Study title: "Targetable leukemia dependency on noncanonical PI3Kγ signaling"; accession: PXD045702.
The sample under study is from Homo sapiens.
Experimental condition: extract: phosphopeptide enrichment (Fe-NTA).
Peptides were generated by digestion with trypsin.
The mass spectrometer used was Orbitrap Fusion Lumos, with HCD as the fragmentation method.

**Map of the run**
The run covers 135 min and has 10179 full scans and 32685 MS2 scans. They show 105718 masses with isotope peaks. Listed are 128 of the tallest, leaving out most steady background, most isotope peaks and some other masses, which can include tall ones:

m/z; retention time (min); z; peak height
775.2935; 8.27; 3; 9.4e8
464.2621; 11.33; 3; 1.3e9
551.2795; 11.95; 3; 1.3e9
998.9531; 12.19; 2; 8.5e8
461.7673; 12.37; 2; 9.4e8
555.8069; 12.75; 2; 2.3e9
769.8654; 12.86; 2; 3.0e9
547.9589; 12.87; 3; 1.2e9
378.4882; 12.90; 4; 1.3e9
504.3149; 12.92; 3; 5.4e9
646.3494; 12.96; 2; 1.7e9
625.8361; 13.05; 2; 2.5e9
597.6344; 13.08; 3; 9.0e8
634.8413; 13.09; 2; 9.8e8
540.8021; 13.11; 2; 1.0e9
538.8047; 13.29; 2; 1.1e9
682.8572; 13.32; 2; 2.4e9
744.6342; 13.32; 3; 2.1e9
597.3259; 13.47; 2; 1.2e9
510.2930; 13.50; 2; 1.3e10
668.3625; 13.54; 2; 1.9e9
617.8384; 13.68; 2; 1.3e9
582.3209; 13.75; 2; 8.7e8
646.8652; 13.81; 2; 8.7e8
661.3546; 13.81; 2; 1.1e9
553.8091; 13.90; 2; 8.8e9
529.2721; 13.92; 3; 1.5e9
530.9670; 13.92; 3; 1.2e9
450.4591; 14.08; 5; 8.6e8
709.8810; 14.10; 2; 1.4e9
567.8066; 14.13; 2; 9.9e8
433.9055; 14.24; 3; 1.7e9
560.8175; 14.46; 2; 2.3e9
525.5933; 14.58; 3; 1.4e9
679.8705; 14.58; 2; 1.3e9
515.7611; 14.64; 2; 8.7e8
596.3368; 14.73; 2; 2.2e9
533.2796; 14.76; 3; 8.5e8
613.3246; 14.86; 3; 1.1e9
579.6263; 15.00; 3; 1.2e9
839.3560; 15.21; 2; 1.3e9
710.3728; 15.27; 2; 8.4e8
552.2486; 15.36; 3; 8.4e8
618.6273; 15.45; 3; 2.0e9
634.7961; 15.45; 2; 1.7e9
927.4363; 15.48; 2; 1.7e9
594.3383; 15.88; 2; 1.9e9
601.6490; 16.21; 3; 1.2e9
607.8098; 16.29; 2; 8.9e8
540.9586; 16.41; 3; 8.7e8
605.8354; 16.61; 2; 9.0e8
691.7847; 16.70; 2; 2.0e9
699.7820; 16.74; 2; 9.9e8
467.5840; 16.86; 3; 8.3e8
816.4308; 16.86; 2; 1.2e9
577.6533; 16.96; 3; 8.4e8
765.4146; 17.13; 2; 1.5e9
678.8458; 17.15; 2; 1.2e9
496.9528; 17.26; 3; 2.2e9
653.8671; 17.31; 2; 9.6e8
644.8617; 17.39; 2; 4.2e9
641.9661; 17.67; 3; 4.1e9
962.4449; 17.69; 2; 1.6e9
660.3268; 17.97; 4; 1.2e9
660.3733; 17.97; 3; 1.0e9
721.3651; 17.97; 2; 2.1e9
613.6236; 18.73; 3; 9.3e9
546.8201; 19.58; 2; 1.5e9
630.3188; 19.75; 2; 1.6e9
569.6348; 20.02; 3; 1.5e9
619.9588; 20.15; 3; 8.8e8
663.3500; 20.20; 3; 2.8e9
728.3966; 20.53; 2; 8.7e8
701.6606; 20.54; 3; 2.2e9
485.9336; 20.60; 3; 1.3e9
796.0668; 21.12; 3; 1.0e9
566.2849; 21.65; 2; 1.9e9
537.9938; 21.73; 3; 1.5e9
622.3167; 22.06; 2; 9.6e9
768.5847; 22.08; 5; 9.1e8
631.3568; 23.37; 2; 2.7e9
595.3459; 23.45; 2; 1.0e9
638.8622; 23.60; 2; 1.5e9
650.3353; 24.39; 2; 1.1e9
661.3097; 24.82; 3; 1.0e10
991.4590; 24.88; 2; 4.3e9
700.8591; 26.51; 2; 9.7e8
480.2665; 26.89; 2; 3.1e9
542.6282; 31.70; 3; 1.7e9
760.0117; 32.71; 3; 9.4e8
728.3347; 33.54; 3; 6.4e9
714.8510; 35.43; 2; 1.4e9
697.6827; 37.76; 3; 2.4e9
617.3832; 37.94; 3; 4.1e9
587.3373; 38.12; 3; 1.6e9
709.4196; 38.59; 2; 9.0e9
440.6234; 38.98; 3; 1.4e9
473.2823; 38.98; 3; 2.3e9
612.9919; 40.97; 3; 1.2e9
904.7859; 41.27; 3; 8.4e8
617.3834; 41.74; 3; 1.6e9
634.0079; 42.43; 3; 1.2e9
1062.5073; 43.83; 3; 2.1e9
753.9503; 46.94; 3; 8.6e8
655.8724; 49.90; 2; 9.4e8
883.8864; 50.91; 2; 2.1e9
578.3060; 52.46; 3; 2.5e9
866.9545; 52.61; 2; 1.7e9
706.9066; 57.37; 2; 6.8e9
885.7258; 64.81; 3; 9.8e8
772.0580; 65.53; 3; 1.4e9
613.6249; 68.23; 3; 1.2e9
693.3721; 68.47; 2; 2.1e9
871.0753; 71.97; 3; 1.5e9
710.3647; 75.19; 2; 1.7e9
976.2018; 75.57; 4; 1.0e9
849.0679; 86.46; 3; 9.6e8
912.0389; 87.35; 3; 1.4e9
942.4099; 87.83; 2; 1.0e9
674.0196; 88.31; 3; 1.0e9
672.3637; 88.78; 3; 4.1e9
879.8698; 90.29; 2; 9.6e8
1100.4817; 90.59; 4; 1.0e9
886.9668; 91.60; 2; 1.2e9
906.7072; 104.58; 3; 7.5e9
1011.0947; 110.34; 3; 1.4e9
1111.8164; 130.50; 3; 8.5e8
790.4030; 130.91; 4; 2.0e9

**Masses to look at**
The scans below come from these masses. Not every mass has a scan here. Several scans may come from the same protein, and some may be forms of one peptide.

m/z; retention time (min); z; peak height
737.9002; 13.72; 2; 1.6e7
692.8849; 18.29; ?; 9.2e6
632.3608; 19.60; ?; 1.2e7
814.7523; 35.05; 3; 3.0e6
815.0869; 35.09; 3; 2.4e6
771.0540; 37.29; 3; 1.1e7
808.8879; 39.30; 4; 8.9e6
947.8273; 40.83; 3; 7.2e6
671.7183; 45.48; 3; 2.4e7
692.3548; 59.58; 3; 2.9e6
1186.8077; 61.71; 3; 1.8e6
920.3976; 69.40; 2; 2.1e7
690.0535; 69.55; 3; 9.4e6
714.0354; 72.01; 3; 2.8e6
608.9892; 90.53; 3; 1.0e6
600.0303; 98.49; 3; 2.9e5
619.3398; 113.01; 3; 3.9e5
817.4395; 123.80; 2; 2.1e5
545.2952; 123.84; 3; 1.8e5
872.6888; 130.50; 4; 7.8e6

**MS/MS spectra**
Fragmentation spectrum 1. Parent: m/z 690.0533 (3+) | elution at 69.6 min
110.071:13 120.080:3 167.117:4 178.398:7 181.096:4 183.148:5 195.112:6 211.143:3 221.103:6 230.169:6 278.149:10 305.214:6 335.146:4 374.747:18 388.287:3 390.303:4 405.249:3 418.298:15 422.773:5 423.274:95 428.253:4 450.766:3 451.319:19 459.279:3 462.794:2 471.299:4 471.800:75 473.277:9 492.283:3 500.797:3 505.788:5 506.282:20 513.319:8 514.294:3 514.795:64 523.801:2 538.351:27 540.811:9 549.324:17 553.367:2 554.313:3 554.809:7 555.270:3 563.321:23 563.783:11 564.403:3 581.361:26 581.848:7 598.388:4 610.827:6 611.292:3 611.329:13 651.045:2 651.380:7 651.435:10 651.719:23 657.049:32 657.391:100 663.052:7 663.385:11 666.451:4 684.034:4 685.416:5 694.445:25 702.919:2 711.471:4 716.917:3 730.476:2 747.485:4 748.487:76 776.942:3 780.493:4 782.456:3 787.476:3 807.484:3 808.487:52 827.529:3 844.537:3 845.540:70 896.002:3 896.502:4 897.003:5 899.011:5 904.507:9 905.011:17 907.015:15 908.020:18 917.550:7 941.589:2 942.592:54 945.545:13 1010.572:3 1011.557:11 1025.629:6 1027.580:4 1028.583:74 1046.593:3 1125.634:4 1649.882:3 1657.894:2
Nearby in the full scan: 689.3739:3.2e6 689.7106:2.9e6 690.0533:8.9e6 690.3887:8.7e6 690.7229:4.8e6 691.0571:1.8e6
Identified fragments:
| m/z | ion |
|---|---|
| 451.32 | y1 +K(+304.21) |
| 538.35 | y2 +S |
| 651.44 | y3 +L |
| 748.49 | y4 +P |
| 374.75 | y4++ |
| 845.54 | y5 +P |
| 423.27 | y5++ |
| 942.59 | y6 +P |
| 471.80 | y6++ |
| 418.30 | b1 +(+304.21)-L |
| 581.36 | b2 +Y |
| 694.45 | b3 +I |
| 808.49 | b4 +N |
| 945.55 | b5 +H |
| 473.28 | b5++ |
| 563.78 | b6++ +T(+79.97) |
| 730.48 | y4-H2O |
| 827.53 | y5-H2O |
| 462.79 | y6-H2O++ |
| 1025.63 | y7-H3PO4 |
| 513.32 | y7-H3PO4++ |
| 581.85 | y8-H3PO4++ |
| 776.94 | y11-H3PO4++ |
| 1028.58 | b6-H3PO4 |
| 514.80 | b6-H3PO4++ |
| 555.27 | b6-NH3++ |
| 1125.63 | b7-H3PO4 |
| 563.32 | b7-H3PO4++ |
| 716.92 | b10-H3PO4++ |
| 390.30 | a1 |
| 553.37 | a2 |
| 666.45 | a3 |
| 780.49 | a4 |
| 917.55 | a5 |
| 657.39 | precursor-H3PO4+++ |
| 167.12 | int(PP-CO) |
| 183.15 | int(PL-CO) |
| 195.11 | int(PP) |
| 211.14 | int(PL) |
| 405.25 | int(PPPL) |
| 492.28 | int(PPPLS) |
| 110.07 | imm. H |
| 305.21 | whole tag |
First choice: (+304.21)-LYINHT(+79.97)PPPLSK(+304.21) 99%
Protein: THO complex subunit 2 (THOC2, Q8NI27)

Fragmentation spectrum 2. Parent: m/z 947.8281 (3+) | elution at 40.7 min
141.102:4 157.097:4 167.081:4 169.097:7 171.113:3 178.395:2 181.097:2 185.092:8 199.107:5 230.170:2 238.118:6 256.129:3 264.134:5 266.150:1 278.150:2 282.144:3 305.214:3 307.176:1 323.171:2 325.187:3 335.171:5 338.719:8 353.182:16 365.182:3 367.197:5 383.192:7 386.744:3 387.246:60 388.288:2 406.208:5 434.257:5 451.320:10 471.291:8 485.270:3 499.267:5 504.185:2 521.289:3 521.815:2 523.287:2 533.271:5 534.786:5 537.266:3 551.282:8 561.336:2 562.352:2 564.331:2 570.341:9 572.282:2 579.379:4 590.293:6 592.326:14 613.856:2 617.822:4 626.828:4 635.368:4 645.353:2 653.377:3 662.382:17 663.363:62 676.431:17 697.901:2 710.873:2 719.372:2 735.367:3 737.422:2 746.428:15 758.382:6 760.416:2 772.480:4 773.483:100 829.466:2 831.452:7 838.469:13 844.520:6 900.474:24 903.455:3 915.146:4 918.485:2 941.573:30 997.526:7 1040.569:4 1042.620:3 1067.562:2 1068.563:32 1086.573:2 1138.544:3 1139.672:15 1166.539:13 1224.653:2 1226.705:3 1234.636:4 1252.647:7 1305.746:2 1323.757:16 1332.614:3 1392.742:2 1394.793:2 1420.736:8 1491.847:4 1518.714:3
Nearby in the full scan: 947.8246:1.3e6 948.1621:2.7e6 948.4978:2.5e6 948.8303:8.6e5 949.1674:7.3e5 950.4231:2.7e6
Identified fragments:
| m/z | ion |
|---|---|
| 451.32 | y1 +K(+304.21) |
| 579.38 | y2 +Q |
| 676.43 | y3 +P |
| 338.72 | y3++ |
| 773.48 | y4 +P |
| 387.25 | y4++ |
| 844.52 | y5 +A |
| 941.57 | y6 +P |
| 471.29 | y6++ |
| 1042.62 | y7 +T |
| 521.82 | y7++ |
| 1139.67 | y8 +P |
| 570.34 | y8++ |
| 1226.71 | y9 +S |
| 613.86 | y9++ |
| 1323.76 | y10 +P |
| 662.38 | y10++ |
| 1394.79 | y11 +A |
| 697.90 | y11++ |
| 1491.85 | y12 +P |
| 746.43 | y12++ |
| 838.47 | y14++ +PS |
| 434.26 | b1 +(+304.21)-E |
| 521.29 | b2 +S |
| 592.33 | b3 +A |
| 663.36 | b4 +A |
| 760.42 | b5 +P |
| 831.45 | b6 +A |
| 1166.54 | b9 +S(+79.97)PA |
| 1518.71 | b13 |
| 562.35 | y2-NH3 |
| 561.34 | y8-H2O++ |
| 1305.75 | y10-H2O |
| 653.38 | y10-H2O++ |
| 737.42 | y12-H2O++ |
| 829.47 | y14-H2O++ |
| 645.35 | b4-H2O |
| 900.47 | b7-H3PO4 |
| 997.53 | b8-H3PO4 |
| 1068.56 | b9-H3PO4 |
| 1252.65 | b11-H3PO4 |
| 1332.61 | b11-H2O |
| 1420.74 | b13-H3PO4 |
| 564.33 | a3 |
| 635.37 | a4 |
| 1138.54 | a9 |
| 141.10 | int(AP-CO) |
| 157.10 | int(PS-CO) |
| 167.08 | int(PS-H2O) |
| 169.10 | int(AP) |
| 171.11 | int(PT-CO) |
| 181.10 | int(PT-H2O) |
| 185.09 | int(PS) |
| 199.11 | int(PT) |
| 238.12 | int(APS-H2O) |
| 256.13 | int(APS) |
| 264.13 | int(PSP-H2O) |
| 266.15 | int(PAP) |
| 282.14 | int(PSP) |
| 323.17 | int(PPQ) |
| 353.18 | int(PAPS) |
| 367.20 | int(PTPA) |
| 383.19 | int(PSPT) |
| 504.19 | int(PAS(+79.97)PA) |
| 537.27 | int(PSPAPS) |
| 551.28 | int(PAPSPT) |
| 305.21 | whole tag |
First choice: (+304.21)-ESAAPAS(+79.97)PAPSPAPSPTPAPPQK(+304.21) 99%
Protein: MAP7 domain-containing protein 1 (MAP7D1, Q3KQU3)

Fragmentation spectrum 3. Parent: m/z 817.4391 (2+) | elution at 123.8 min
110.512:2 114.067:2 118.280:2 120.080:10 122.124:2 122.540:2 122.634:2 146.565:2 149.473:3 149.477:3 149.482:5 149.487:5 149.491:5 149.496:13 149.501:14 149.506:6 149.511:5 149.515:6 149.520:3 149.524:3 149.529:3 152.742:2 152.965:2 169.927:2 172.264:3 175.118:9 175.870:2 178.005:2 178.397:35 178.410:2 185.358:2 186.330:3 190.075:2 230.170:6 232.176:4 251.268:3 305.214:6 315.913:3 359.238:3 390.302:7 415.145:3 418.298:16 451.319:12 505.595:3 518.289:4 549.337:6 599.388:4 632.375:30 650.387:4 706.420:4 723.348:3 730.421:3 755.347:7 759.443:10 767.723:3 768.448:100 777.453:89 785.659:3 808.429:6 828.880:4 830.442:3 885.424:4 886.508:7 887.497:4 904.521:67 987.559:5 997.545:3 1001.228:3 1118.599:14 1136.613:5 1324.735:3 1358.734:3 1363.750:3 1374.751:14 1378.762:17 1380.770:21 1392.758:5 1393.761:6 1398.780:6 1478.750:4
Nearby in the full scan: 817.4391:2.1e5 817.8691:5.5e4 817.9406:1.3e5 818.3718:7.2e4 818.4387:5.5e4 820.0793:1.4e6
Identified fragments:
| m/z | ion |
|---|---|
| 175.12 | y1 +R |
| 359.24 | y3 +LA |
| 706.42 | y6 +LSF |
| 904.52 | y8 +PT |
| 418.30 | b1 +(+304.21)-L |
| 549.34 | b2 +M |
| 886.51 | y8-H2O |
| 887.50 | y8-NH3 |
| 987.56 | y9-H3PO4 |
| 1118.60 | y10-H3PO4 |
| 632.38 | b3-H3PO4 |
| 390.30 | a1 |
| 768.45 | precursor-H3PO4++ |
| 808.43 | precursor-H2O++ |
| 120.08 | imm. F |
| 305.21 | whole tag |
First choice: (+304.21)-LMT(+79.97)PTLSFLAR 99%
Protein: MAP7 domain-containing protein 1 (MAP7D1, Q3KQU3)

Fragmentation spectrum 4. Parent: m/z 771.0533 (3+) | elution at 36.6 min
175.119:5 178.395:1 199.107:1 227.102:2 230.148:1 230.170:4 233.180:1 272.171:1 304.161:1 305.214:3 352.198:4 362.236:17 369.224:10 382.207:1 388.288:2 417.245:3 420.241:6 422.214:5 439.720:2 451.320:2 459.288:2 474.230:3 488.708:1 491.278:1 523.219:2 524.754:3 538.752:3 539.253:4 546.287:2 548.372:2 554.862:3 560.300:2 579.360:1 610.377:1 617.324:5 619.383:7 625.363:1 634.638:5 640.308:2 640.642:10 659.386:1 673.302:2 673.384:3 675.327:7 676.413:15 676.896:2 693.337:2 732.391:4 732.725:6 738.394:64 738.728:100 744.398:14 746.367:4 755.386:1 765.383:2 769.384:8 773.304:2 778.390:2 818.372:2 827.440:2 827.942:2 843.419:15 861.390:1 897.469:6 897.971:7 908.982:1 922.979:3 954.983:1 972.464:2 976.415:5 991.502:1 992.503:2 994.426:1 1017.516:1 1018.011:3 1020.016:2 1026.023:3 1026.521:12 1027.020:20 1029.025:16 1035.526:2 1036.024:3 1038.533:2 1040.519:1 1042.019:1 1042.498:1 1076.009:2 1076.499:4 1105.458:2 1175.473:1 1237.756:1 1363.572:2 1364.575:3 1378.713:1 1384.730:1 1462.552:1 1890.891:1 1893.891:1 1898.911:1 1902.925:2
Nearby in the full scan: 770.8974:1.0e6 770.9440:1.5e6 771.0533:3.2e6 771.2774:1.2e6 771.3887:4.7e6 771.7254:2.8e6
Identified fragments:
| m/z | ion |
|---|---|
| 175.12 | y1 +R |
| 272.17 | y2 +P |
| 369.22 | y3 +P |
| 579.36 | y5 +PL |
| 676.41 | y6 +P |
| 554.86 | y7++ +K(+304.21) |
| 1237.76 | y8 +E |
| 619.38 | y8++ |
| 676.90 | y9++ +D |
| 827.44 | y12++ +DGE |
| 420.24 | b1 +(+304.21)-D |
| 491.28 | b2 +A |
| 773.30 | b4 +S(+79.97)D |
| 818.37 | b9++ |
| 352.20 | y3-NH3 |
| 659.39 | y6-NH3 |
| 610.38 | y8-H2O++ |
| 897.47 | y14-H3PO4++ |
| 560.30 | b3-H3PO4 |
| 675.33 | b4-H3PO4 |
| 861.39 | b6-H3PO4 |
| 976.42 | b7-H3PO4 |
| 1105.46 | b8-H3PO4 |
| 769.38 | b9-H3PO4++ |
| 922.98 | b12-H3PO4++ |
| 738.39 | precursor-H3PO4+++ |
| 765.38 | precursor-NH3+++ |
| 305.21 | whole tag |
| 738.73 | precursor-H3PO4+++ 13C |
| 827.94 | y12++ 13C |
| 897.97 | y14-H3PO4++ 13C |
First choice: (+304.21)-DAS(+79.97)DGEDEK(+304.21)PPLPPR 99%
Protein: Phosphatidylinositol 3,4,5-trisphosphate 5-phosphatase 2 (INPPL1, O15357)

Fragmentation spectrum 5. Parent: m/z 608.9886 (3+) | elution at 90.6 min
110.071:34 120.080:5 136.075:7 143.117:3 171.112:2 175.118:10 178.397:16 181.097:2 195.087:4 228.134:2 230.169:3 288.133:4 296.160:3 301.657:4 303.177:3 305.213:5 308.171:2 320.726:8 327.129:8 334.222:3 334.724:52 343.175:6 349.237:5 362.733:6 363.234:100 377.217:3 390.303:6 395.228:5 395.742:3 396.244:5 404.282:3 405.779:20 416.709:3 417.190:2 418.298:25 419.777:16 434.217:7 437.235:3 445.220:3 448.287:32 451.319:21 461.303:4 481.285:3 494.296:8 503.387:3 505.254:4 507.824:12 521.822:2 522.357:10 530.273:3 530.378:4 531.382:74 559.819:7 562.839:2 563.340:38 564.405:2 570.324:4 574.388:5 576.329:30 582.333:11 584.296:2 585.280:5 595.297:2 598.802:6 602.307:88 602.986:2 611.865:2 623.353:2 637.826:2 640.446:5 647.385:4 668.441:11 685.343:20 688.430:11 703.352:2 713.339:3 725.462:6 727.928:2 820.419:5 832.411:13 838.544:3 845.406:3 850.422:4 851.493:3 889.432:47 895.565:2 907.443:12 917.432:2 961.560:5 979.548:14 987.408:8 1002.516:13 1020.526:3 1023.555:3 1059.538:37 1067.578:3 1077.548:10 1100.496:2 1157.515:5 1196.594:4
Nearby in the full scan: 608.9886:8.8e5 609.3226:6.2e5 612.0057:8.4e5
Identified fragments:
| m/z | ion |
|---|---|
| 175.12 | y1 +R |
| 303.18 | y2 +Q |
| 434.22 | y3 +M |
| 505.25 | y4 +A |
| 602.31 | y5 +P |
| 301.66 | y5++ |
| 987.41 | y8 +GFT(+79.97) |
| 1100.50 | y9 +L |
| 1157.52 | y10 +G |
| 418.30 | b1 +(+304.21)-I |
| 531.38 | b2 +L |
| 668.44 | b3 +H |
| 334.72 | b3++ |
| 725.46 | b4 +G |
| 363.23 | b4++ |
| 838.54 | b5 +L |
| 419.78 | b5++ |
| 895.57 | b6 +G |
| 448.29 | b6++ |
| 521.82 | b7++ +F |
| 417.19 | y3-NH3 |
| 585.28 | y5-NH3 |
| 685.34 | y6-H3PO4 |
| 343.18 | y6-H3PO4++ |
| 832.41 | y7-H3PO4 |
| 416.71 | y7-H3PO4++ |
| 889.43 | y8-H3PO4 |
| 445.22 | y8-H3PO4++ |
| 1002.52 | y9-H3PO4 |
| 1059.54 | y10-H3PO4 |
| 530.27 | y10-H3PO4++ |
| 1196.59 | y11-H3PO4 |
| 598.80 | y11-H3PO4++ |
| 563.34 | b8-H3PO4++ |
| 611.87 | b9-H3PO4++ |
| 647.39 | b10-H3PO4++ |
| 390.30 | a1 |
| 503.39 | a2 |
| 640.45 | a3 |
| 576.33 | precursor-H3PO4+++ |
| 602.99 | precursor-H2O+++ |
| 143.12 | int(GL-CO) |
| 171.11 | int(GL) |
| 195.09 | int(HG) |
| 228.13 | int(GLG) |
| 308.17 | int(LHG) |
| 110.07 | imm. H |
| 120.08 | imm. F |
| 305.21 | whole tag |
First choice: (+304.21)-ILHGLGFT(+79.97)PAMQR 99%
Protein: ATP-binding cassette sub-family F member 2 (ABCF2, Q9UG63)

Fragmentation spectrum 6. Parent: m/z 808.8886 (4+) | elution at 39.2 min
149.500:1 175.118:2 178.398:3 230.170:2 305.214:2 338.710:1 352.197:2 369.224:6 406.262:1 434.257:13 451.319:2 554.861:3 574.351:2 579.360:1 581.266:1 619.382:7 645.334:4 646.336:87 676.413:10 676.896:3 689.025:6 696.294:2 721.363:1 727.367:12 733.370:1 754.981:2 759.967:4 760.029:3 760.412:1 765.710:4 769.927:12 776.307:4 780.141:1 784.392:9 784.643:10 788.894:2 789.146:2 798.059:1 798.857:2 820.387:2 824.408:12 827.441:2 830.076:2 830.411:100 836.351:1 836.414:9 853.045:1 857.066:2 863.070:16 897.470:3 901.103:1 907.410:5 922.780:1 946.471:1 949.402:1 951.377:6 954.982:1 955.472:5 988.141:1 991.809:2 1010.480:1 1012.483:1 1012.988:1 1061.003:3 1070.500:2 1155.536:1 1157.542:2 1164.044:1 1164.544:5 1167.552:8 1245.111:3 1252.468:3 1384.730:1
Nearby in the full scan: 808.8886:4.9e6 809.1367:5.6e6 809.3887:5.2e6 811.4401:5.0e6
Against scan 4, this peptide measures about 921.39 Da heavier. Recurring here: scan 4's y1, y3, y5, y6, y7++, y8++, y9++ and y12++.
Identified fragments:
| m/z | ion |
|---|---|
| 175.12 | y1 +R |
| 369.22 | y3 +PP |
| 579.36 | y5 +PL |
| 676.41 | y6 +P |
| 338.71 | y6++ |
| 554.86 | y7++ +K(+304.21) |
| 619.38 | y8++ +E |
| 676.90 | y9++ +D |
| 769.93 | y11++ +GE |
| 827.44 | y12++ +D |
| 760.03 | y17+++ |
| 863.07 | y20+++ +PPD |
| 434.26 | b1 +(+304.21)-E |
| 646.34 | b3 +PD |
| 955.47 | b6 +PPD |
| 1070.50 | b7 +D |
| 853.05 | b17+++ |
| 352.20 | y3-NH3 |
| 897.47 | y14-H3PO4++ |
| 954.98 | y15-H3PO4++ |
| 1245.11 | y20-H3PO4++ |
| 798.86 | b12-H3PO4++ |
| 949.40 | b15-H3PO4++ |
| 406.26 | a1 |
| 784.39 | precursor-H3PO4++++ |
| 581.27 | int(PPDDR) |
| 696.29 | int(PPDDRD) |
| 305.21 | whole tag |
| 784.64 | precursor-H3PO4++++ 13C |
First choice: (+304.21)-EPDPPDDRDAS(+79.97)DGEDEK(+304.21)PPLPPR 99%
Protein: Phosphatidylinositol 3,4,5-trisphosphate 5-phosphatase 2 (INPPL1, O15357)

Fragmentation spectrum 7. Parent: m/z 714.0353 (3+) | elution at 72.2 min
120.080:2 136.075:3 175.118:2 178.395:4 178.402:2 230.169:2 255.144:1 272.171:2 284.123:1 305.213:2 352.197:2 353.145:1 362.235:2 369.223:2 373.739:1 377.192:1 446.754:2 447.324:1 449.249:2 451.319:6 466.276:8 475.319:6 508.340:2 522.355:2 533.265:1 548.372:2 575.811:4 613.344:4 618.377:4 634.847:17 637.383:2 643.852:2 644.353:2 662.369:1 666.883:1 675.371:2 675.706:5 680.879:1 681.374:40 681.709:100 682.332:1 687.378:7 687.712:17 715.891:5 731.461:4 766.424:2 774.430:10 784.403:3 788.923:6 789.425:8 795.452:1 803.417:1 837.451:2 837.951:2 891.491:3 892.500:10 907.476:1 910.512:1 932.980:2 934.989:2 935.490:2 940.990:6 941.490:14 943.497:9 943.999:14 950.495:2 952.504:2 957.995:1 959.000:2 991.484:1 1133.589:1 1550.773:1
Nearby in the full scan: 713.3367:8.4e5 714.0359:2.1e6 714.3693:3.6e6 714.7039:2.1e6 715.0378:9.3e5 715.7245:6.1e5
Identified fragments:
| m/z | ion |
|---|---|
| 175.12 | y1 +R |
| 272.17 | y2 +P |
| 369.22 | y3 +P |
| 466.28 | y4 +P |
| 613.34 | y5 +F |
| 362.24 | b1 +(+304.21)-G |
| 475.32 | b2 +L |
| 774.43 | b5 +PSD |
| 575.81 | b8++ +YGR |
| 680.88 | b10++ +PL |
| 255.14 | y2-NH3 |
| 352.20 | y3-NH3 |
| 449.25 | y4-NH3 |
| 795.45 | y7-H3PO4 |
| 892.50 | y8-H3PO4 |
| 446.75 | y8-H3PO4++ |
| 634.85 | y11-H3PO4++ |
| 784.40 | y14-H3PO4++ |
| 1133.59 | b8-NH3 |
| 788.92 | b12-H3PO4++ |
| 837.45 | b13-H3PO4++ |
| 447.32 | a2 |
| 681.37 | precursor-H3PO4+++ |
| 377.19 | int(YGR) |
| 120.08 | imm. F |
| 136.08 | imm. Y |
| 305.21 | whole tag |
| 789.43 | b12-H3PO4++ 13C |
| 837.95 | b13-H3PO4++ 13C |
First choice: (+304.21)-GLPSDYGRPLS(+79.97)FPPPR 99%
Protein: Phosphatidylinositol 3,4,5-trisphosphate 5-phosphatase 2 (INPPL1, O15357)

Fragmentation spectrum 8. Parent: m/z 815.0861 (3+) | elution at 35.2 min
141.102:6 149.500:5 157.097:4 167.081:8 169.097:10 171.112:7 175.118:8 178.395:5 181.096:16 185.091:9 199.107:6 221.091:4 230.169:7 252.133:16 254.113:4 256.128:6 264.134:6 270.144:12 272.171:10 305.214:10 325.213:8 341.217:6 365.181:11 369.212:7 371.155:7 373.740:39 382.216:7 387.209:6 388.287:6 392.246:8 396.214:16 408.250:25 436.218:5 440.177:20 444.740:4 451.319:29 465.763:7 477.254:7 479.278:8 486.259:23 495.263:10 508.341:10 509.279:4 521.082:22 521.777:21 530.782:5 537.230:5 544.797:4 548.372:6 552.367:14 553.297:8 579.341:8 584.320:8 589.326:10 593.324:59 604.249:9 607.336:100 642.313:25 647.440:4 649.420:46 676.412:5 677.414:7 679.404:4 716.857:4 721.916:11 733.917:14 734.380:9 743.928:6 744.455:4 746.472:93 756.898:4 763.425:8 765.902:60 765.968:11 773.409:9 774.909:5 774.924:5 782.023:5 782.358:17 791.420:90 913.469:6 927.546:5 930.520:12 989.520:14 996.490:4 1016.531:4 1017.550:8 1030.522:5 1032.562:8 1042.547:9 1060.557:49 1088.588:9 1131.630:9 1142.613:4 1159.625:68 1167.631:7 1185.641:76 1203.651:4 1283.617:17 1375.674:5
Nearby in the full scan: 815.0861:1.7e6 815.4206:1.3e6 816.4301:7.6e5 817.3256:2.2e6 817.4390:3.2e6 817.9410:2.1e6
Identified fragments:
| m/z | ion |
|---|---|
| 451.32 | y1 +K(+304.21) |
| 552.37 | y2 +T |
| 649.42 | y3 +P |
| 325.21 | y3++ |
| 746.47 | y4 +P |
| 373.74 | y4++ |
| 913.47 | y5 +S(+79.97) |
| 1283.62 | y9 |
| 642.31 | y9++ |
| 392.25 | b1 +(+304.21)-S |
| 479.28 | b2 +S |
| 607.34 | b3 +Q |
| 791.42 | b5 +PS |
| 989.52 | b7 +PT |
| 1060.56 | b8 +A |
| 1159.63 | b9 +V |
| 408.25 | y5-H3PO4++ |
| 930.52 | y6-H3PO4 |
| 465.76 | y6-H3PO4++ |
| 1017.55 | y7-H3PO4 |
| 509.28 | y7-H3PO4++ |
| 1088.59 | y8-H3PO4 |
| 544.80 | y8-H3PO4++ |
| 1185.64 | y9-H3PO4 |
| 593.32 | y9-H3PO4++ |
| 589.33 | b3-H2O |
| 773.41 | b5-H2O |
| 1042.55 | b8-H2O |
| 579.34 | a3 |
| 763.43 | a5 |
| 1032.56 | a8 |
| 1131.63 | a9 |
| 141.10 | int(PA-CO) |
| 157.10 | int(PS-CO) |
| 167.08 | int(PS-H2O) |
| 169.10 | int(PA) |
| 171.11 | int(AV) |
| 181.10 | int(PT-H2O) |
| 185.09 | int(PS) |
| 199.11 | int(PT) |
| 252.13 | int(PTA-H2O) |
| 256.13 | int(PAS) |
| 270.14 | int(PTA) |
| 369.21 | int(PTAV) |
| 371.16 | int(PASD) |
| 553.30 | int(PSPTAV) |
| 305.21 | whole tag |
First choice: (+304.21)-SSQPSPTAVPASDS(+79.97)PPTK(+304.21) at M+1 99%
Protein: MAP7 domain-containing protein 1 (MAP7D1, Q3KQU3)

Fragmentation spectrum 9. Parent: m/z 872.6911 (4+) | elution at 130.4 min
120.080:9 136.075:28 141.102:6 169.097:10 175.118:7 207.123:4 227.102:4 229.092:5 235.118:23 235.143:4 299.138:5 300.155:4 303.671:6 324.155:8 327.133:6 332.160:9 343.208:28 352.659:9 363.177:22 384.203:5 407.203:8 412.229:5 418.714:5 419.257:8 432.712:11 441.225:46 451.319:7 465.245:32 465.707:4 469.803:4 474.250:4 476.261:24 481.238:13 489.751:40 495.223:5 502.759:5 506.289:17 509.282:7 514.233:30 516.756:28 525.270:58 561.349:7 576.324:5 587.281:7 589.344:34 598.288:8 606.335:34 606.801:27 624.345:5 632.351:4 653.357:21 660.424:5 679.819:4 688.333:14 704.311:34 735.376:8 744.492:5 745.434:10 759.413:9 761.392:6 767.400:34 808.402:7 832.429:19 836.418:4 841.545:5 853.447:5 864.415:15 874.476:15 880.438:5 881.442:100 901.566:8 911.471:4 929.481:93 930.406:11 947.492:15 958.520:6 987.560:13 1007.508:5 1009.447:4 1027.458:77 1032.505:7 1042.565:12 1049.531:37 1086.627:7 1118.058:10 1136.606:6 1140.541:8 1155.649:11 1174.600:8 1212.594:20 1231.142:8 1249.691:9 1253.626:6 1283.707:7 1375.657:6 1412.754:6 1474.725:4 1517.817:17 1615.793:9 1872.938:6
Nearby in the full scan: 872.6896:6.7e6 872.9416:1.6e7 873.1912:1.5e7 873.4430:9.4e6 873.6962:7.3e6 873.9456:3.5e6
Identified fragments:
| m/z | ion |
|---|---|
| 175.12 | y1 +R |
| 343.21 | y3 +PA |
| 704.31 | y6 +PPS(+79.97) |
| 352.66 | y6++ |
| 930.41 | y8 +PE |
| 465.71 | y8++ |
| 1027.46 | y9 +P |
| 514.23 | y9++ |
| 1140.54 | y10 +L |
| 1253.63 | y11 +L |
| 1615.79 | y14 +PHQ |
| 808.40 | y14++ |
| 1007.51 | y18++ |
| 419.26 | b1 +(+304.21)-N |
| 506.29 | b2 +S |
| 653.36 | b3 +F |
| 767.40 | b4 +N |
| 881.44 | b5 +N |
| 1049.53 | b7 +PA |
| 1212.59 | b8 +Y |
| 1375.66 | b9 +Y |
| 1474.73 | b10 +V |
| 1872.94 | b14 |
| 1118.06 | b17++ +PHQ |
| 1174.60 | b18++ +L |
| 1231.14 | b19++ +L |
| 412.23 | y4-H3PO4 |
| 509.28 | y5-H3PO4 |
| 606.34 | y6-H3PO4 |
| 303.67 | y6-H3PO4++ |
| 735.38 | y7-H3PO4 |
| 832.43 | y8-H3PO4 |
| 929.48 | y9-H3PO4 |
| 1009.45 | y9-H2O |
| 465.25 | y9-H3PO4++ |
| 1042.57 | y10-H3PO4 |
| 1155.65 | y11-H3PO4 |
| 1283.71 | y12-H3PO4 |
| 1517.82 | y14-H3PO4 |
| 759.41 | y14-H3PO4++ |
| 958.52 | y18-H3PO4++ |
| 864.42 | b5-NH3 |
| 1032.51 | b7-NH3 |
| 853.45 | a5 |
| 141.10 | int(PA-CO) |
| 169.10 | int(PA) |
| 207.12 | int(PH-CO) |
| 227.10 | int(PE) |
| 229.09 | int(NN) |
| 235.12 | int(PH) |
| 299.14 | int(YY-CO) |
| 300.16 | int(LEG) |
| 324.16 | int(PPE) |
| 327.13 | int(YY) |
| 332.16 | int(PAY) |
| 363.18 | int(PHQ) |
| 476.26 | int(PHQL) |
| 495.22 | int(PAYY) |
| 589.34 | int(PHQLL) |
| 120.08 | imm. F |
| 136.08 | imm. Y |
First choice: (+304.21)-NSFNNPAYYVLEGVPHQLLPPEPPS(+79.97)PAR 99%
Protein: Phosphatidylinositol 3,4,5-trisphosphate 5-phosphatase 2 (INPPL1, O15357)

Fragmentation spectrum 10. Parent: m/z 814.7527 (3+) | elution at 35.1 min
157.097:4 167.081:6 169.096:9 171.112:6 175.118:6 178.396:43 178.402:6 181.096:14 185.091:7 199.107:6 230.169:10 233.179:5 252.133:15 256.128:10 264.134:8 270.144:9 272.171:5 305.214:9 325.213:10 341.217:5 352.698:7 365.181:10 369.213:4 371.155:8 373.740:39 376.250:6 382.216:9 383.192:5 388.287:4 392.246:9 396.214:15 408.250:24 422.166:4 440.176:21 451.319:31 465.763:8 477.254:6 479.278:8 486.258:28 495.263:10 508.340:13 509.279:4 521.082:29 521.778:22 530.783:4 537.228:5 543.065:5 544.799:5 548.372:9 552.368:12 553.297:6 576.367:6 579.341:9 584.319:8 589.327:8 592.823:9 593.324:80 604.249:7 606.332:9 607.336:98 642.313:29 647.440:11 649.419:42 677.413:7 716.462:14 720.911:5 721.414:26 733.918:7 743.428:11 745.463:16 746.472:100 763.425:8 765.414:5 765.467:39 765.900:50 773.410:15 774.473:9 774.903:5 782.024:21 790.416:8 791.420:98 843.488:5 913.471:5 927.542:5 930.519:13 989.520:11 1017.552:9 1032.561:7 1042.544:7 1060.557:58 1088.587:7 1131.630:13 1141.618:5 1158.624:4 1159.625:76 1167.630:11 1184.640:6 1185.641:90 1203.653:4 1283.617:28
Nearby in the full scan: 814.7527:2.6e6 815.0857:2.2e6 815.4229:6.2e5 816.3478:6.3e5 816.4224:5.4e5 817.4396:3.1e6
Identified fragments:
| m/z | ion |
|---|---|
| 451.32 | y1 +K(+304.21) |
| 552.37 | y2 +T |
| 649.42 | y3 +P |
| 325.21 | y3++ |
| 746.47 | y4 +P |
| 373.74 | y4++ |
| 913.47 | y5 +S(+79.97) |
| 1283.62 | y9 |
| 642.31 | y9++ |
| 392.25 | b1 +(+304.21)-S |
| 479.28 | b2 +S |
| 607.34 | b3 +Q |
| 791.42 | b5 +PS |
| 989.52 | b7 +PT |
| 1060.56 | b8 +A |
| 1159.63 | b9 +V |
| 408.25 | y5-H3PO4++ |
| 930.52 | y6-H3PO4 |
| 465.76 | y6-H3PO4++ |
| 1017.55 | y7-H3PO4 |
| 509.28 | y7-H3PO4++ |
| 1088.59 | y8-H3PO4 |
| 544.80 | y8-H3PO4++ |
| 1185.64 | y9-H3PO4 |
| 593.32 | y9-H3PO4++ |
| 589.33 | b3-H2O |
| 773.41 | b5-H2O |
| 1042.54 | b8-H2O |
| 1141.62 | b9-H2O |
| 579.34 | a3 |
| 763.43 | a5 |
| 1032.56 | a8 |
| 1131.63 | a9 |
| 157.10 | int(PS-CO) |
| 167.08 | int(PS-H2O) |
| 169.10 | int(PA) |
| 171.11 | int(AV) |
| 181.10 | int(PT-H2O) |
| 185.09 | int(PS) |
| 199.11 | int(PT) |
| 252.13 | int(PTA-H2O) |
| 256.13 | int(PAS) |
| 270.14 | int(PTA) |
| 369.21 | int(PTAV) |
| 371.16 | int(PASD) |
| 383.19 | int(PSPT) |
| 553.30 | int(PSPTAV) |
| 305.21 | whole tag |
First choice: (+304.21)-SSQPSPTAVPASDS(+79.97)PPTK(+304.21) 99%
Protein: MAP7 domain-containing protein 1 (MAP7D1, Q3KQU3)

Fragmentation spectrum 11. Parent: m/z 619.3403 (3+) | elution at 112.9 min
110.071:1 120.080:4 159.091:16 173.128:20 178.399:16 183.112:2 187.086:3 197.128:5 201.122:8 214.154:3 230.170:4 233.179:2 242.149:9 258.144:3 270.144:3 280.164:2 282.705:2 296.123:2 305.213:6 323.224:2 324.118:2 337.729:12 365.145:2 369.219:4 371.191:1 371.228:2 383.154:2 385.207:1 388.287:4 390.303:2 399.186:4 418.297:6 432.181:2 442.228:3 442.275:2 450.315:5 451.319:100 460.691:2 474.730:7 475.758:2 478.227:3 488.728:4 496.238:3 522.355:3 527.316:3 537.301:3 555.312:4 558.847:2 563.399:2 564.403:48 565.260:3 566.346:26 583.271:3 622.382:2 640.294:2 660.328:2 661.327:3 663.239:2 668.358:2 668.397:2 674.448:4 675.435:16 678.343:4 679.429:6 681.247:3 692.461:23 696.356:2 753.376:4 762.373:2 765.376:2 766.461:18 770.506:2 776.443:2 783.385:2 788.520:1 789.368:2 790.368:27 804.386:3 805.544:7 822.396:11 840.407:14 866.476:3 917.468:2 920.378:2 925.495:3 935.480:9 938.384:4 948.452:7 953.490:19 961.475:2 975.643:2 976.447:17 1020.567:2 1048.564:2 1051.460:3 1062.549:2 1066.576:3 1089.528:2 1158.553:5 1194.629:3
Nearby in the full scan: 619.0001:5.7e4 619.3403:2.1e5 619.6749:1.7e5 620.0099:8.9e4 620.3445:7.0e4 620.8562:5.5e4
Identified fragments:
| m/z | ion |
|---|---|
| 451.32 | y1 +K(+304.21) |
| 566.35 | y2 +D |
| 679.43 | y3 +I |
| 766.46 | y4 +S |
| 418.30 | b1 +(+304.21)-L |
| 661.33 | b2 +Y(+79.97) |
| 790.37 | b3 +E |
| 976.45 | b4 +W |
| 1089.53 | b5 +I |
| 1158.55 | b6-H2O |
| 390.30 | a1 |
| 762.37 | a3 |
| 948.45 | a4 |
| 159.09 | imm. W |
| 305.21 | whole tag |
First choice: (+304.21)-LY(+79.97)EWISIDK(+304.21) at M+1 90%
Protein: Phosphatidylinositol 3,4,5-trisphosphate 5-phosphatase 2 (INPPL1, O15357)

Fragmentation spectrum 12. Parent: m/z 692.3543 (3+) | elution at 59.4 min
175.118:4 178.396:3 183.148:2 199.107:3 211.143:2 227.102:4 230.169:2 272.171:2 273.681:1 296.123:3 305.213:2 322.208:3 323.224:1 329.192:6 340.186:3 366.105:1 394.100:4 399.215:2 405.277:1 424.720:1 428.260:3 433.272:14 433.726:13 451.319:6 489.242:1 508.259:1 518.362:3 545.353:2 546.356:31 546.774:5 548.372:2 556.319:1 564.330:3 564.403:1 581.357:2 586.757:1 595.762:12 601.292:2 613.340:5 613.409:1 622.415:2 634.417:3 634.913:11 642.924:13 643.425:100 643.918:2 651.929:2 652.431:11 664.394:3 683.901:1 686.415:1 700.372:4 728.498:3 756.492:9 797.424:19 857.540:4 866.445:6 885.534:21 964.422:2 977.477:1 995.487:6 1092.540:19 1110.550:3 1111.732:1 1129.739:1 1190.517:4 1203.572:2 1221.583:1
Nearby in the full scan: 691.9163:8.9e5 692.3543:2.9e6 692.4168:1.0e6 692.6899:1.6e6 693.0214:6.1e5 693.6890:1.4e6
Identified fragments:
| m/z | ion |
|---|---|
| 175.12 | y1 +R |
| 272.17 | y2 +P |
| 329.19 | y3 +G |
| 428.26 | y4 +V |
| 556.32 | y5 +Q |
| 613.34 | y6 +G |
| 700.37 | y7 +S |
| 797.42 | y8 +P |
| 399.22 | y8++ |
| 964.42 | y9 +S(+79.97) |
| 1190.52 | y11 +PE |
| 595.76 | y11++ |
| 433.27 | b1 +(+304.21)-Q |
| 546.36 | b2 +L |
| 756.49 | b4 +PL |
| 885.53 | b5 +E |
| 866.45 | y9-H3PO4 |
| 433.73 | y9-H3PO4++ |
| 995.49 | y10-H3PO4 |
| 1092.54 | y11-H3PO4 |
| 546.77 | y11-H3PO4++ |
| 586.76 | y11-H2O++ |
| 1221.58 | y12-H3PO4 |
| 405.28 | a1 |
| 518.36 | a2 |
| 728.50 | a4 |
| 857.54 | a5 |
| 183.15 | int(LP-CO) |
| 199.11 | int(EP-CO) |
| 211.14 | int(LP) |
| 227.10 | int(EP) |
| 340.19 | int(PLE) |
| 394.10 | int(PES(+79.97)) |
| 305.21 | whole tag |
First choice: (+304.21)-QLPLEPES(+79.97)PSGQVGPR 99%
Protein: MAP7 domain-containing protein 1 (MAP7D1, Q3KQU3)

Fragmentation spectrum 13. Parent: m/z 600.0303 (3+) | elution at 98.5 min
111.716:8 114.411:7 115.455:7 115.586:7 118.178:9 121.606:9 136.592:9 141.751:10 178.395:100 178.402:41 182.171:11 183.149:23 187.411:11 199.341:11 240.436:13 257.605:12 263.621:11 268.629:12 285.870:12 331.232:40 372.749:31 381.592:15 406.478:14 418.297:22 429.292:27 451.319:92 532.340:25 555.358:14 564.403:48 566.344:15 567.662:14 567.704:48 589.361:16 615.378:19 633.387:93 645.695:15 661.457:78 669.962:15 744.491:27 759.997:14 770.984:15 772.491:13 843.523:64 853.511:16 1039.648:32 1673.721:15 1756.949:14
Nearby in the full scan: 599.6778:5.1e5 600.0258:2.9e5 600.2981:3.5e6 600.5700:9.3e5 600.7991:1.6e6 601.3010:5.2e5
Identified fragments:
| m/z | ion |
|---|---|
| 451.32 | y1 +K(+304.21) |
| 564.40 | y2 +L |
| 661.46 | y3 +P |
| 331.23 | y3++ |
| 418.30 | b1 +(+304.21)-I |
| 532.34 | b2 +N |
| 633.39 | b3 +T |
| 843.52 | b5 +PL |
| 744.49 | y4-H3PO4 |
| 372.75 | y4-H3PO4++ |
| 429.29 | y5-H3PO4++ |
| 615.38 | b3-H2O |
| 1039.65 | b7-H3PO4 |
First choice: (+304.21)-INTPLLT(+79.97)PLK(+304.21) 99%
Protein: Ubiquitin carboxyl-terminal hydrolase 1 (USP1, O94782)

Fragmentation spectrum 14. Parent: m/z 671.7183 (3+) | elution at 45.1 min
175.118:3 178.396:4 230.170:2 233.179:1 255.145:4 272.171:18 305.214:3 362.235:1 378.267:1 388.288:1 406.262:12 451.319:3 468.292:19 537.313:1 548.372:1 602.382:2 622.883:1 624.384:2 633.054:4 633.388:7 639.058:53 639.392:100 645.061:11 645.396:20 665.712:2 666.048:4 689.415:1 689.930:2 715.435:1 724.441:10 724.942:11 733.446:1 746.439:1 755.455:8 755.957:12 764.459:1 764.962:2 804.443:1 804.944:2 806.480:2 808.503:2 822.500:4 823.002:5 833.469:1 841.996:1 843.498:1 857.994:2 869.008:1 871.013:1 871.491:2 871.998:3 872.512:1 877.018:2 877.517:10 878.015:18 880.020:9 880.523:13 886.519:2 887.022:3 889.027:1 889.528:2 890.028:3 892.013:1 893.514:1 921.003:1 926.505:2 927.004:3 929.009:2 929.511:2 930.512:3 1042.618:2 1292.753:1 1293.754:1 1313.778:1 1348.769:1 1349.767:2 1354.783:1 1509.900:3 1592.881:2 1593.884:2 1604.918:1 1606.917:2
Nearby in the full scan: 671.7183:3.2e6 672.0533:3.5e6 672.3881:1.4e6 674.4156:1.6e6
Identified fragments:
| m/z | ion |
|---|---|
| 175.12 | y1 +R |
| 272.17 | y2 +P |
| 468.29 | y4 +PV |
| 804.44 | y12++ |
| 406.26 | b1 +(+304.21)-T |
| 602.38 | b3 +PV |
| 689.42 | b4 +S |
| 746.44 | b5 +G |
| 833.47 | b6 +S |
| 689.93 | b8++ +LK(+304.21) |
| 871.49 | b11++ +S(+79.97)PV |
| 255.15 | y2-NH3 |
| 537.31 | y5-H3PO4 |
| 1313.78 | y10-H3PO4 |
| 1509.90 | y12-H3PO4 |
| 755.46 | y12-H3PO4++ |
| 724.44 | b9-H3PO4++ |
| 822.50 | b11-H3PO4++ |
| 378.27 | a1 |
| 639.06 | precursor-H3PO4+++ |
| 665.71 | precursor-H2O+++ |
| 666.05 | precursor-NH3+++ |
| 305.21 | whole tag |
| 639.39 | precursor-H3PO4+++ 13C |
| 724.94 | b9-H3PO4++ 13C |
| 755.96 | y12-H3PO4++ 13C |
| 804.94 | y12++ 13C |
| 823.00 | b11-H3PO4++ 13C |
| 872.00 | b11++ 13C |
First choice: (+304.21)-TPVSGSLK(+304.21)S(+79.97)PVPR 98%
Protein: THO complex subunit 2 (THOC2, Q8NI27)

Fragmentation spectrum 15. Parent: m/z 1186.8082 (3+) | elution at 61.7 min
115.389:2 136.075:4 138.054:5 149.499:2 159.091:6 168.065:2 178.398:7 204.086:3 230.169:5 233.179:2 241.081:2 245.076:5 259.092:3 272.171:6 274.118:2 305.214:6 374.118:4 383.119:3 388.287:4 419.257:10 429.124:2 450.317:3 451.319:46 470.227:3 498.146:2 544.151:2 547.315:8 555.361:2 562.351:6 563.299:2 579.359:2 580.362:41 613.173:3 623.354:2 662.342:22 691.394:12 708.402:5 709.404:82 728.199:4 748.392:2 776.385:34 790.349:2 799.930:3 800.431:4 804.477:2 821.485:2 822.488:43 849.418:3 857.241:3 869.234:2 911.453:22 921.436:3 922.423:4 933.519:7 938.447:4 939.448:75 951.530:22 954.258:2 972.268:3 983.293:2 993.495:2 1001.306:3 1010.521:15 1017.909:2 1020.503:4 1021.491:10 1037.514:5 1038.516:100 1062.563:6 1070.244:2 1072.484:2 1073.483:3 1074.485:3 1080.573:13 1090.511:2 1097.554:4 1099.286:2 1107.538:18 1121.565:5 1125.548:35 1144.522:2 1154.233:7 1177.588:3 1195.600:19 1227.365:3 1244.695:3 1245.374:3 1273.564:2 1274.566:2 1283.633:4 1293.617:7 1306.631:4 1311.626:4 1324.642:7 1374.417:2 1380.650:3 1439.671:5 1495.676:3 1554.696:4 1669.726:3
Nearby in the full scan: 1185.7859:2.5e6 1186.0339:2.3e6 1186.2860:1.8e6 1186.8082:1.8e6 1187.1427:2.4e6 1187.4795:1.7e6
Identified fragments:
| m/z | ion |
|---|---|
| 451.32 | y1 +K(+304.21) |
| 580.36 | y2 +E |
| 709.40 | y3 +E |
| 822.49 | y4 +I |
| 951.53 | y5 +E |
| 1080.57 | y6 +E |
| 1195.60 | y7 +D |
| 1324.64 | y8 +E |
| 1439.67 | y9 +D |
| 1554.70 | y10 +D |
| 1669.73 | y11 +D |
| 419.26 | b1 +(+304.21)-N |
| 547.32 | b2 +Q |
| 662.34 | b3 +D |
| 776.39 | b4 +N |
| 939.45 | b5 +Y |
| 1038.52 | b6 +V |
| 1125.55 | b7 +S |
| 1311.63 | b8 +W |
| 562.35 | y2-H2O |
| 691.39 | y3-H2O |
| 804.48 | y4-H2O |
| 933.52 | y5-H2O |
| 1062.56 | y6-H2O |
| 1177.59 | y7-H2O |
| 1306.63 | y8-H2O |
| 921.44 | b5-H2O |
| 922.42 | b5-NH3 |
| 1020.50 | b6-H2O |
| 1021.49 | b6-NH3 |
| 1107.54 | b7-H2O |
| 1293.62 | b8-H2O |
| 1380.65 | b9-H3PO4 |
| 1495.68 | b10-H3PO4 |
| 748.39 | a4 |
| 911.45 | a5 |
| 1010.52 | a6 |
| 1097.55 | a7 |
| 1283.63 | a8 |
| 241.08 | int(EE-H2O) |
| 245.08 | int(ED) |
| 259.09 | int(EE) |
| 274.12 | int(SW) |
| 374.12 | int(EDE) |
| 136.08 | imm. Y |
| 159.09 | imm. W |
| 305.21 | whole tag |
First choice: (+304.21)-NQDNYVSWS(+79.97)DS(+79.97)EDDDEDEEIEEK(+304.21) 98%
Protein: Endoribonuclease Dicer (DICER1, Q9UPY3)

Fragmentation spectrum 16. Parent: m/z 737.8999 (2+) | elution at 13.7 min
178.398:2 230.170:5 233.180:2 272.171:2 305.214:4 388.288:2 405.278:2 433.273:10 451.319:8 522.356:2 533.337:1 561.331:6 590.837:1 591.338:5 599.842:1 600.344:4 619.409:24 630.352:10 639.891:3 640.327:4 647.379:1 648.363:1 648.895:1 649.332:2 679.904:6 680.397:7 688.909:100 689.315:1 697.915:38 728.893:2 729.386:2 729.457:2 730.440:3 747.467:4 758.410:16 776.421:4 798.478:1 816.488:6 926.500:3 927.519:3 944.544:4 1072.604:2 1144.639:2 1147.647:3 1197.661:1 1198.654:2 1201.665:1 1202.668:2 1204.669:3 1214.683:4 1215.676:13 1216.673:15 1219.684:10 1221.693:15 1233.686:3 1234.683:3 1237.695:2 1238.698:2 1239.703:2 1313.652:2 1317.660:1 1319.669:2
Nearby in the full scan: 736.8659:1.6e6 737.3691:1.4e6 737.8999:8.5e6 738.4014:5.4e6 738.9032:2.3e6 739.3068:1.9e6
Identified fragments:
| m/z | ion |
|---|---|
| 451.32 | y1 +K(+304.21) |
| 522.36 | y2 +A |
| 619.41 | y3 +P |
| 747.47 | y4 +Q |
| 433.27 | b1 +(+304.21)-Q |
| 561.33 | b2 +Q |
| 729.46 | y4-H2O |
| 730.44 | y4-NH3 |
| 816.49 | y5-H3PO4 |
| 944.54 | y6-H3PO4 |
| 630.35 | b3-H3PO4 |
| 758.41 | b4-H3PO4 |
| 926.50 | b6-H3PO4 |
| 405.28 | a1 |
| 533.34 | a2 |
| 688.91 | precursor-H3PO4++ |
| 728.89 | precursor-H2O++ |
| 729.39 | precursor-NH3++ |
| 305.21 | whole tag |
First choice: (+304.21)-QQS(+79.97)QPAK(+304.21) 99%
Protein: DNA-binding protein SATB2 (SATB2, Q9UPW6)

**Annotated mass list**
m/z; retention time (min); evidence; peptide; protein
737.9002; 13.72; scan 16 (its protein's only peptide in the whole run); (+304.21)-QQS(+79.97)QPAK(+304.21); SATB2 (rests on one peptide)
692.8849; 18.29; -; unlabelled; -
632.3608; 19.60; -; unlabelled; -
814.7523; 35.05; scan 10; (+304.21)-SSQPSPTAVPASDS(+79.97)PPTK(+304.21); MAP7D1
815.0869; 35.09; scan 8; (+304.21)-SSQPSPTAVPASDS(+79.97)PPTK(+304.21) at M+1; MAP7D1
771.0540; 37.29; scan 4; (+304.21)-DAS(+79.97)DGEDEK(+304.21)PPLPPR; INPPL1
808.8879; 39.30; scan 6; (+304.21)-EPDPPDDRDAS(+79.97)DGEDEK(+304.21)PPLPPR; INPPL1
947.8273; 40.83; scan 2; (+304.21)-ESAAPAS(+79.97)PAPSPAPSPTPAPPQK(+304.21); MAP7D1
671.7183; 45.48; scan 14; (+304.21)-TPVSGSLK(+304.21)S(+79.97)PVPR; THOC2
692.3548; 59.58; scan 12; (+304.21)-QLPLEPES(+79.97)PSGQVGPR; MAP7D1
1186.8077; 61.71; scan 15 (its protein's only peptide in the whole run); (+304.21)-NQDNYVSWS(+79.97)DS(+79.97)EDDDEDEEIEEK(+304.21); DICER1 (rests on one peptide)
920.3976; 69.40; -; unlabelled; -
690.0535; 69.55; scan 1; (+304.21)-LYINHT(+79.97)PPPLSK(+304.21); THOC2
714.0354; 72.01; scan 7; (+304.21)-GLPSDYGRPLS(+79.97)FPPPR; INPPL1
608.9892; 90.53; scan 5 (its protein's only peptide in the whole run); (+304.21)-ILHGLGFT(+79.97)PAMQR; ABCF2 (rests on one peptide)
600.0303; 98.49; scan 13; (+304.21)-INTPLLT(+79.97)PLK(+304.21); USP1
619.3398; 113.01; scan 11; (+304.21)-LY(+79.97)EWISIDK(+304.21) at M+1; INPPL1
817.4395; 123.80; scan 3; (+304.21)-LMT(+79.97)PTLSFLAR; MAP7D1
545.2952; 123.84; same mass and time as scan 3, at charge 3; (+304.21)-LMT(+79.97)PTLSFLAR; MAP7D1
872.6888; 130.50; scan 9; (+304.21)-NSFNNPAYYVLEGVPHQLLPPEPPS(+79.97)PAR; INPPL1

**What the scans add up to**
- Scans 1 and 14: 2 peptides of THO complex subunit 2 (THOC2, Q8NI27). These scans cover residues 1385-1397 and 1438-1449 of its 1593 residues.
- Scans 2, 3, 8, 10 and 12: 4 peptides of MAP7 domain-containing protein 1 (MAP7D1, Q3KQU3). These scans cover residues 63-78, 112-129, 300-310 and 538-560 of its 841 residues.
- Scans 4, 6, 7, 9 and 11: 5 peptides of Phosphatidylinositol 3,4,5-trisphosphate 5-phosphatase 2 (INPPL1, O15357). These scans cover residues 122-144, 885-893, 979-1006 and 1157-1172 of its 1258 residues.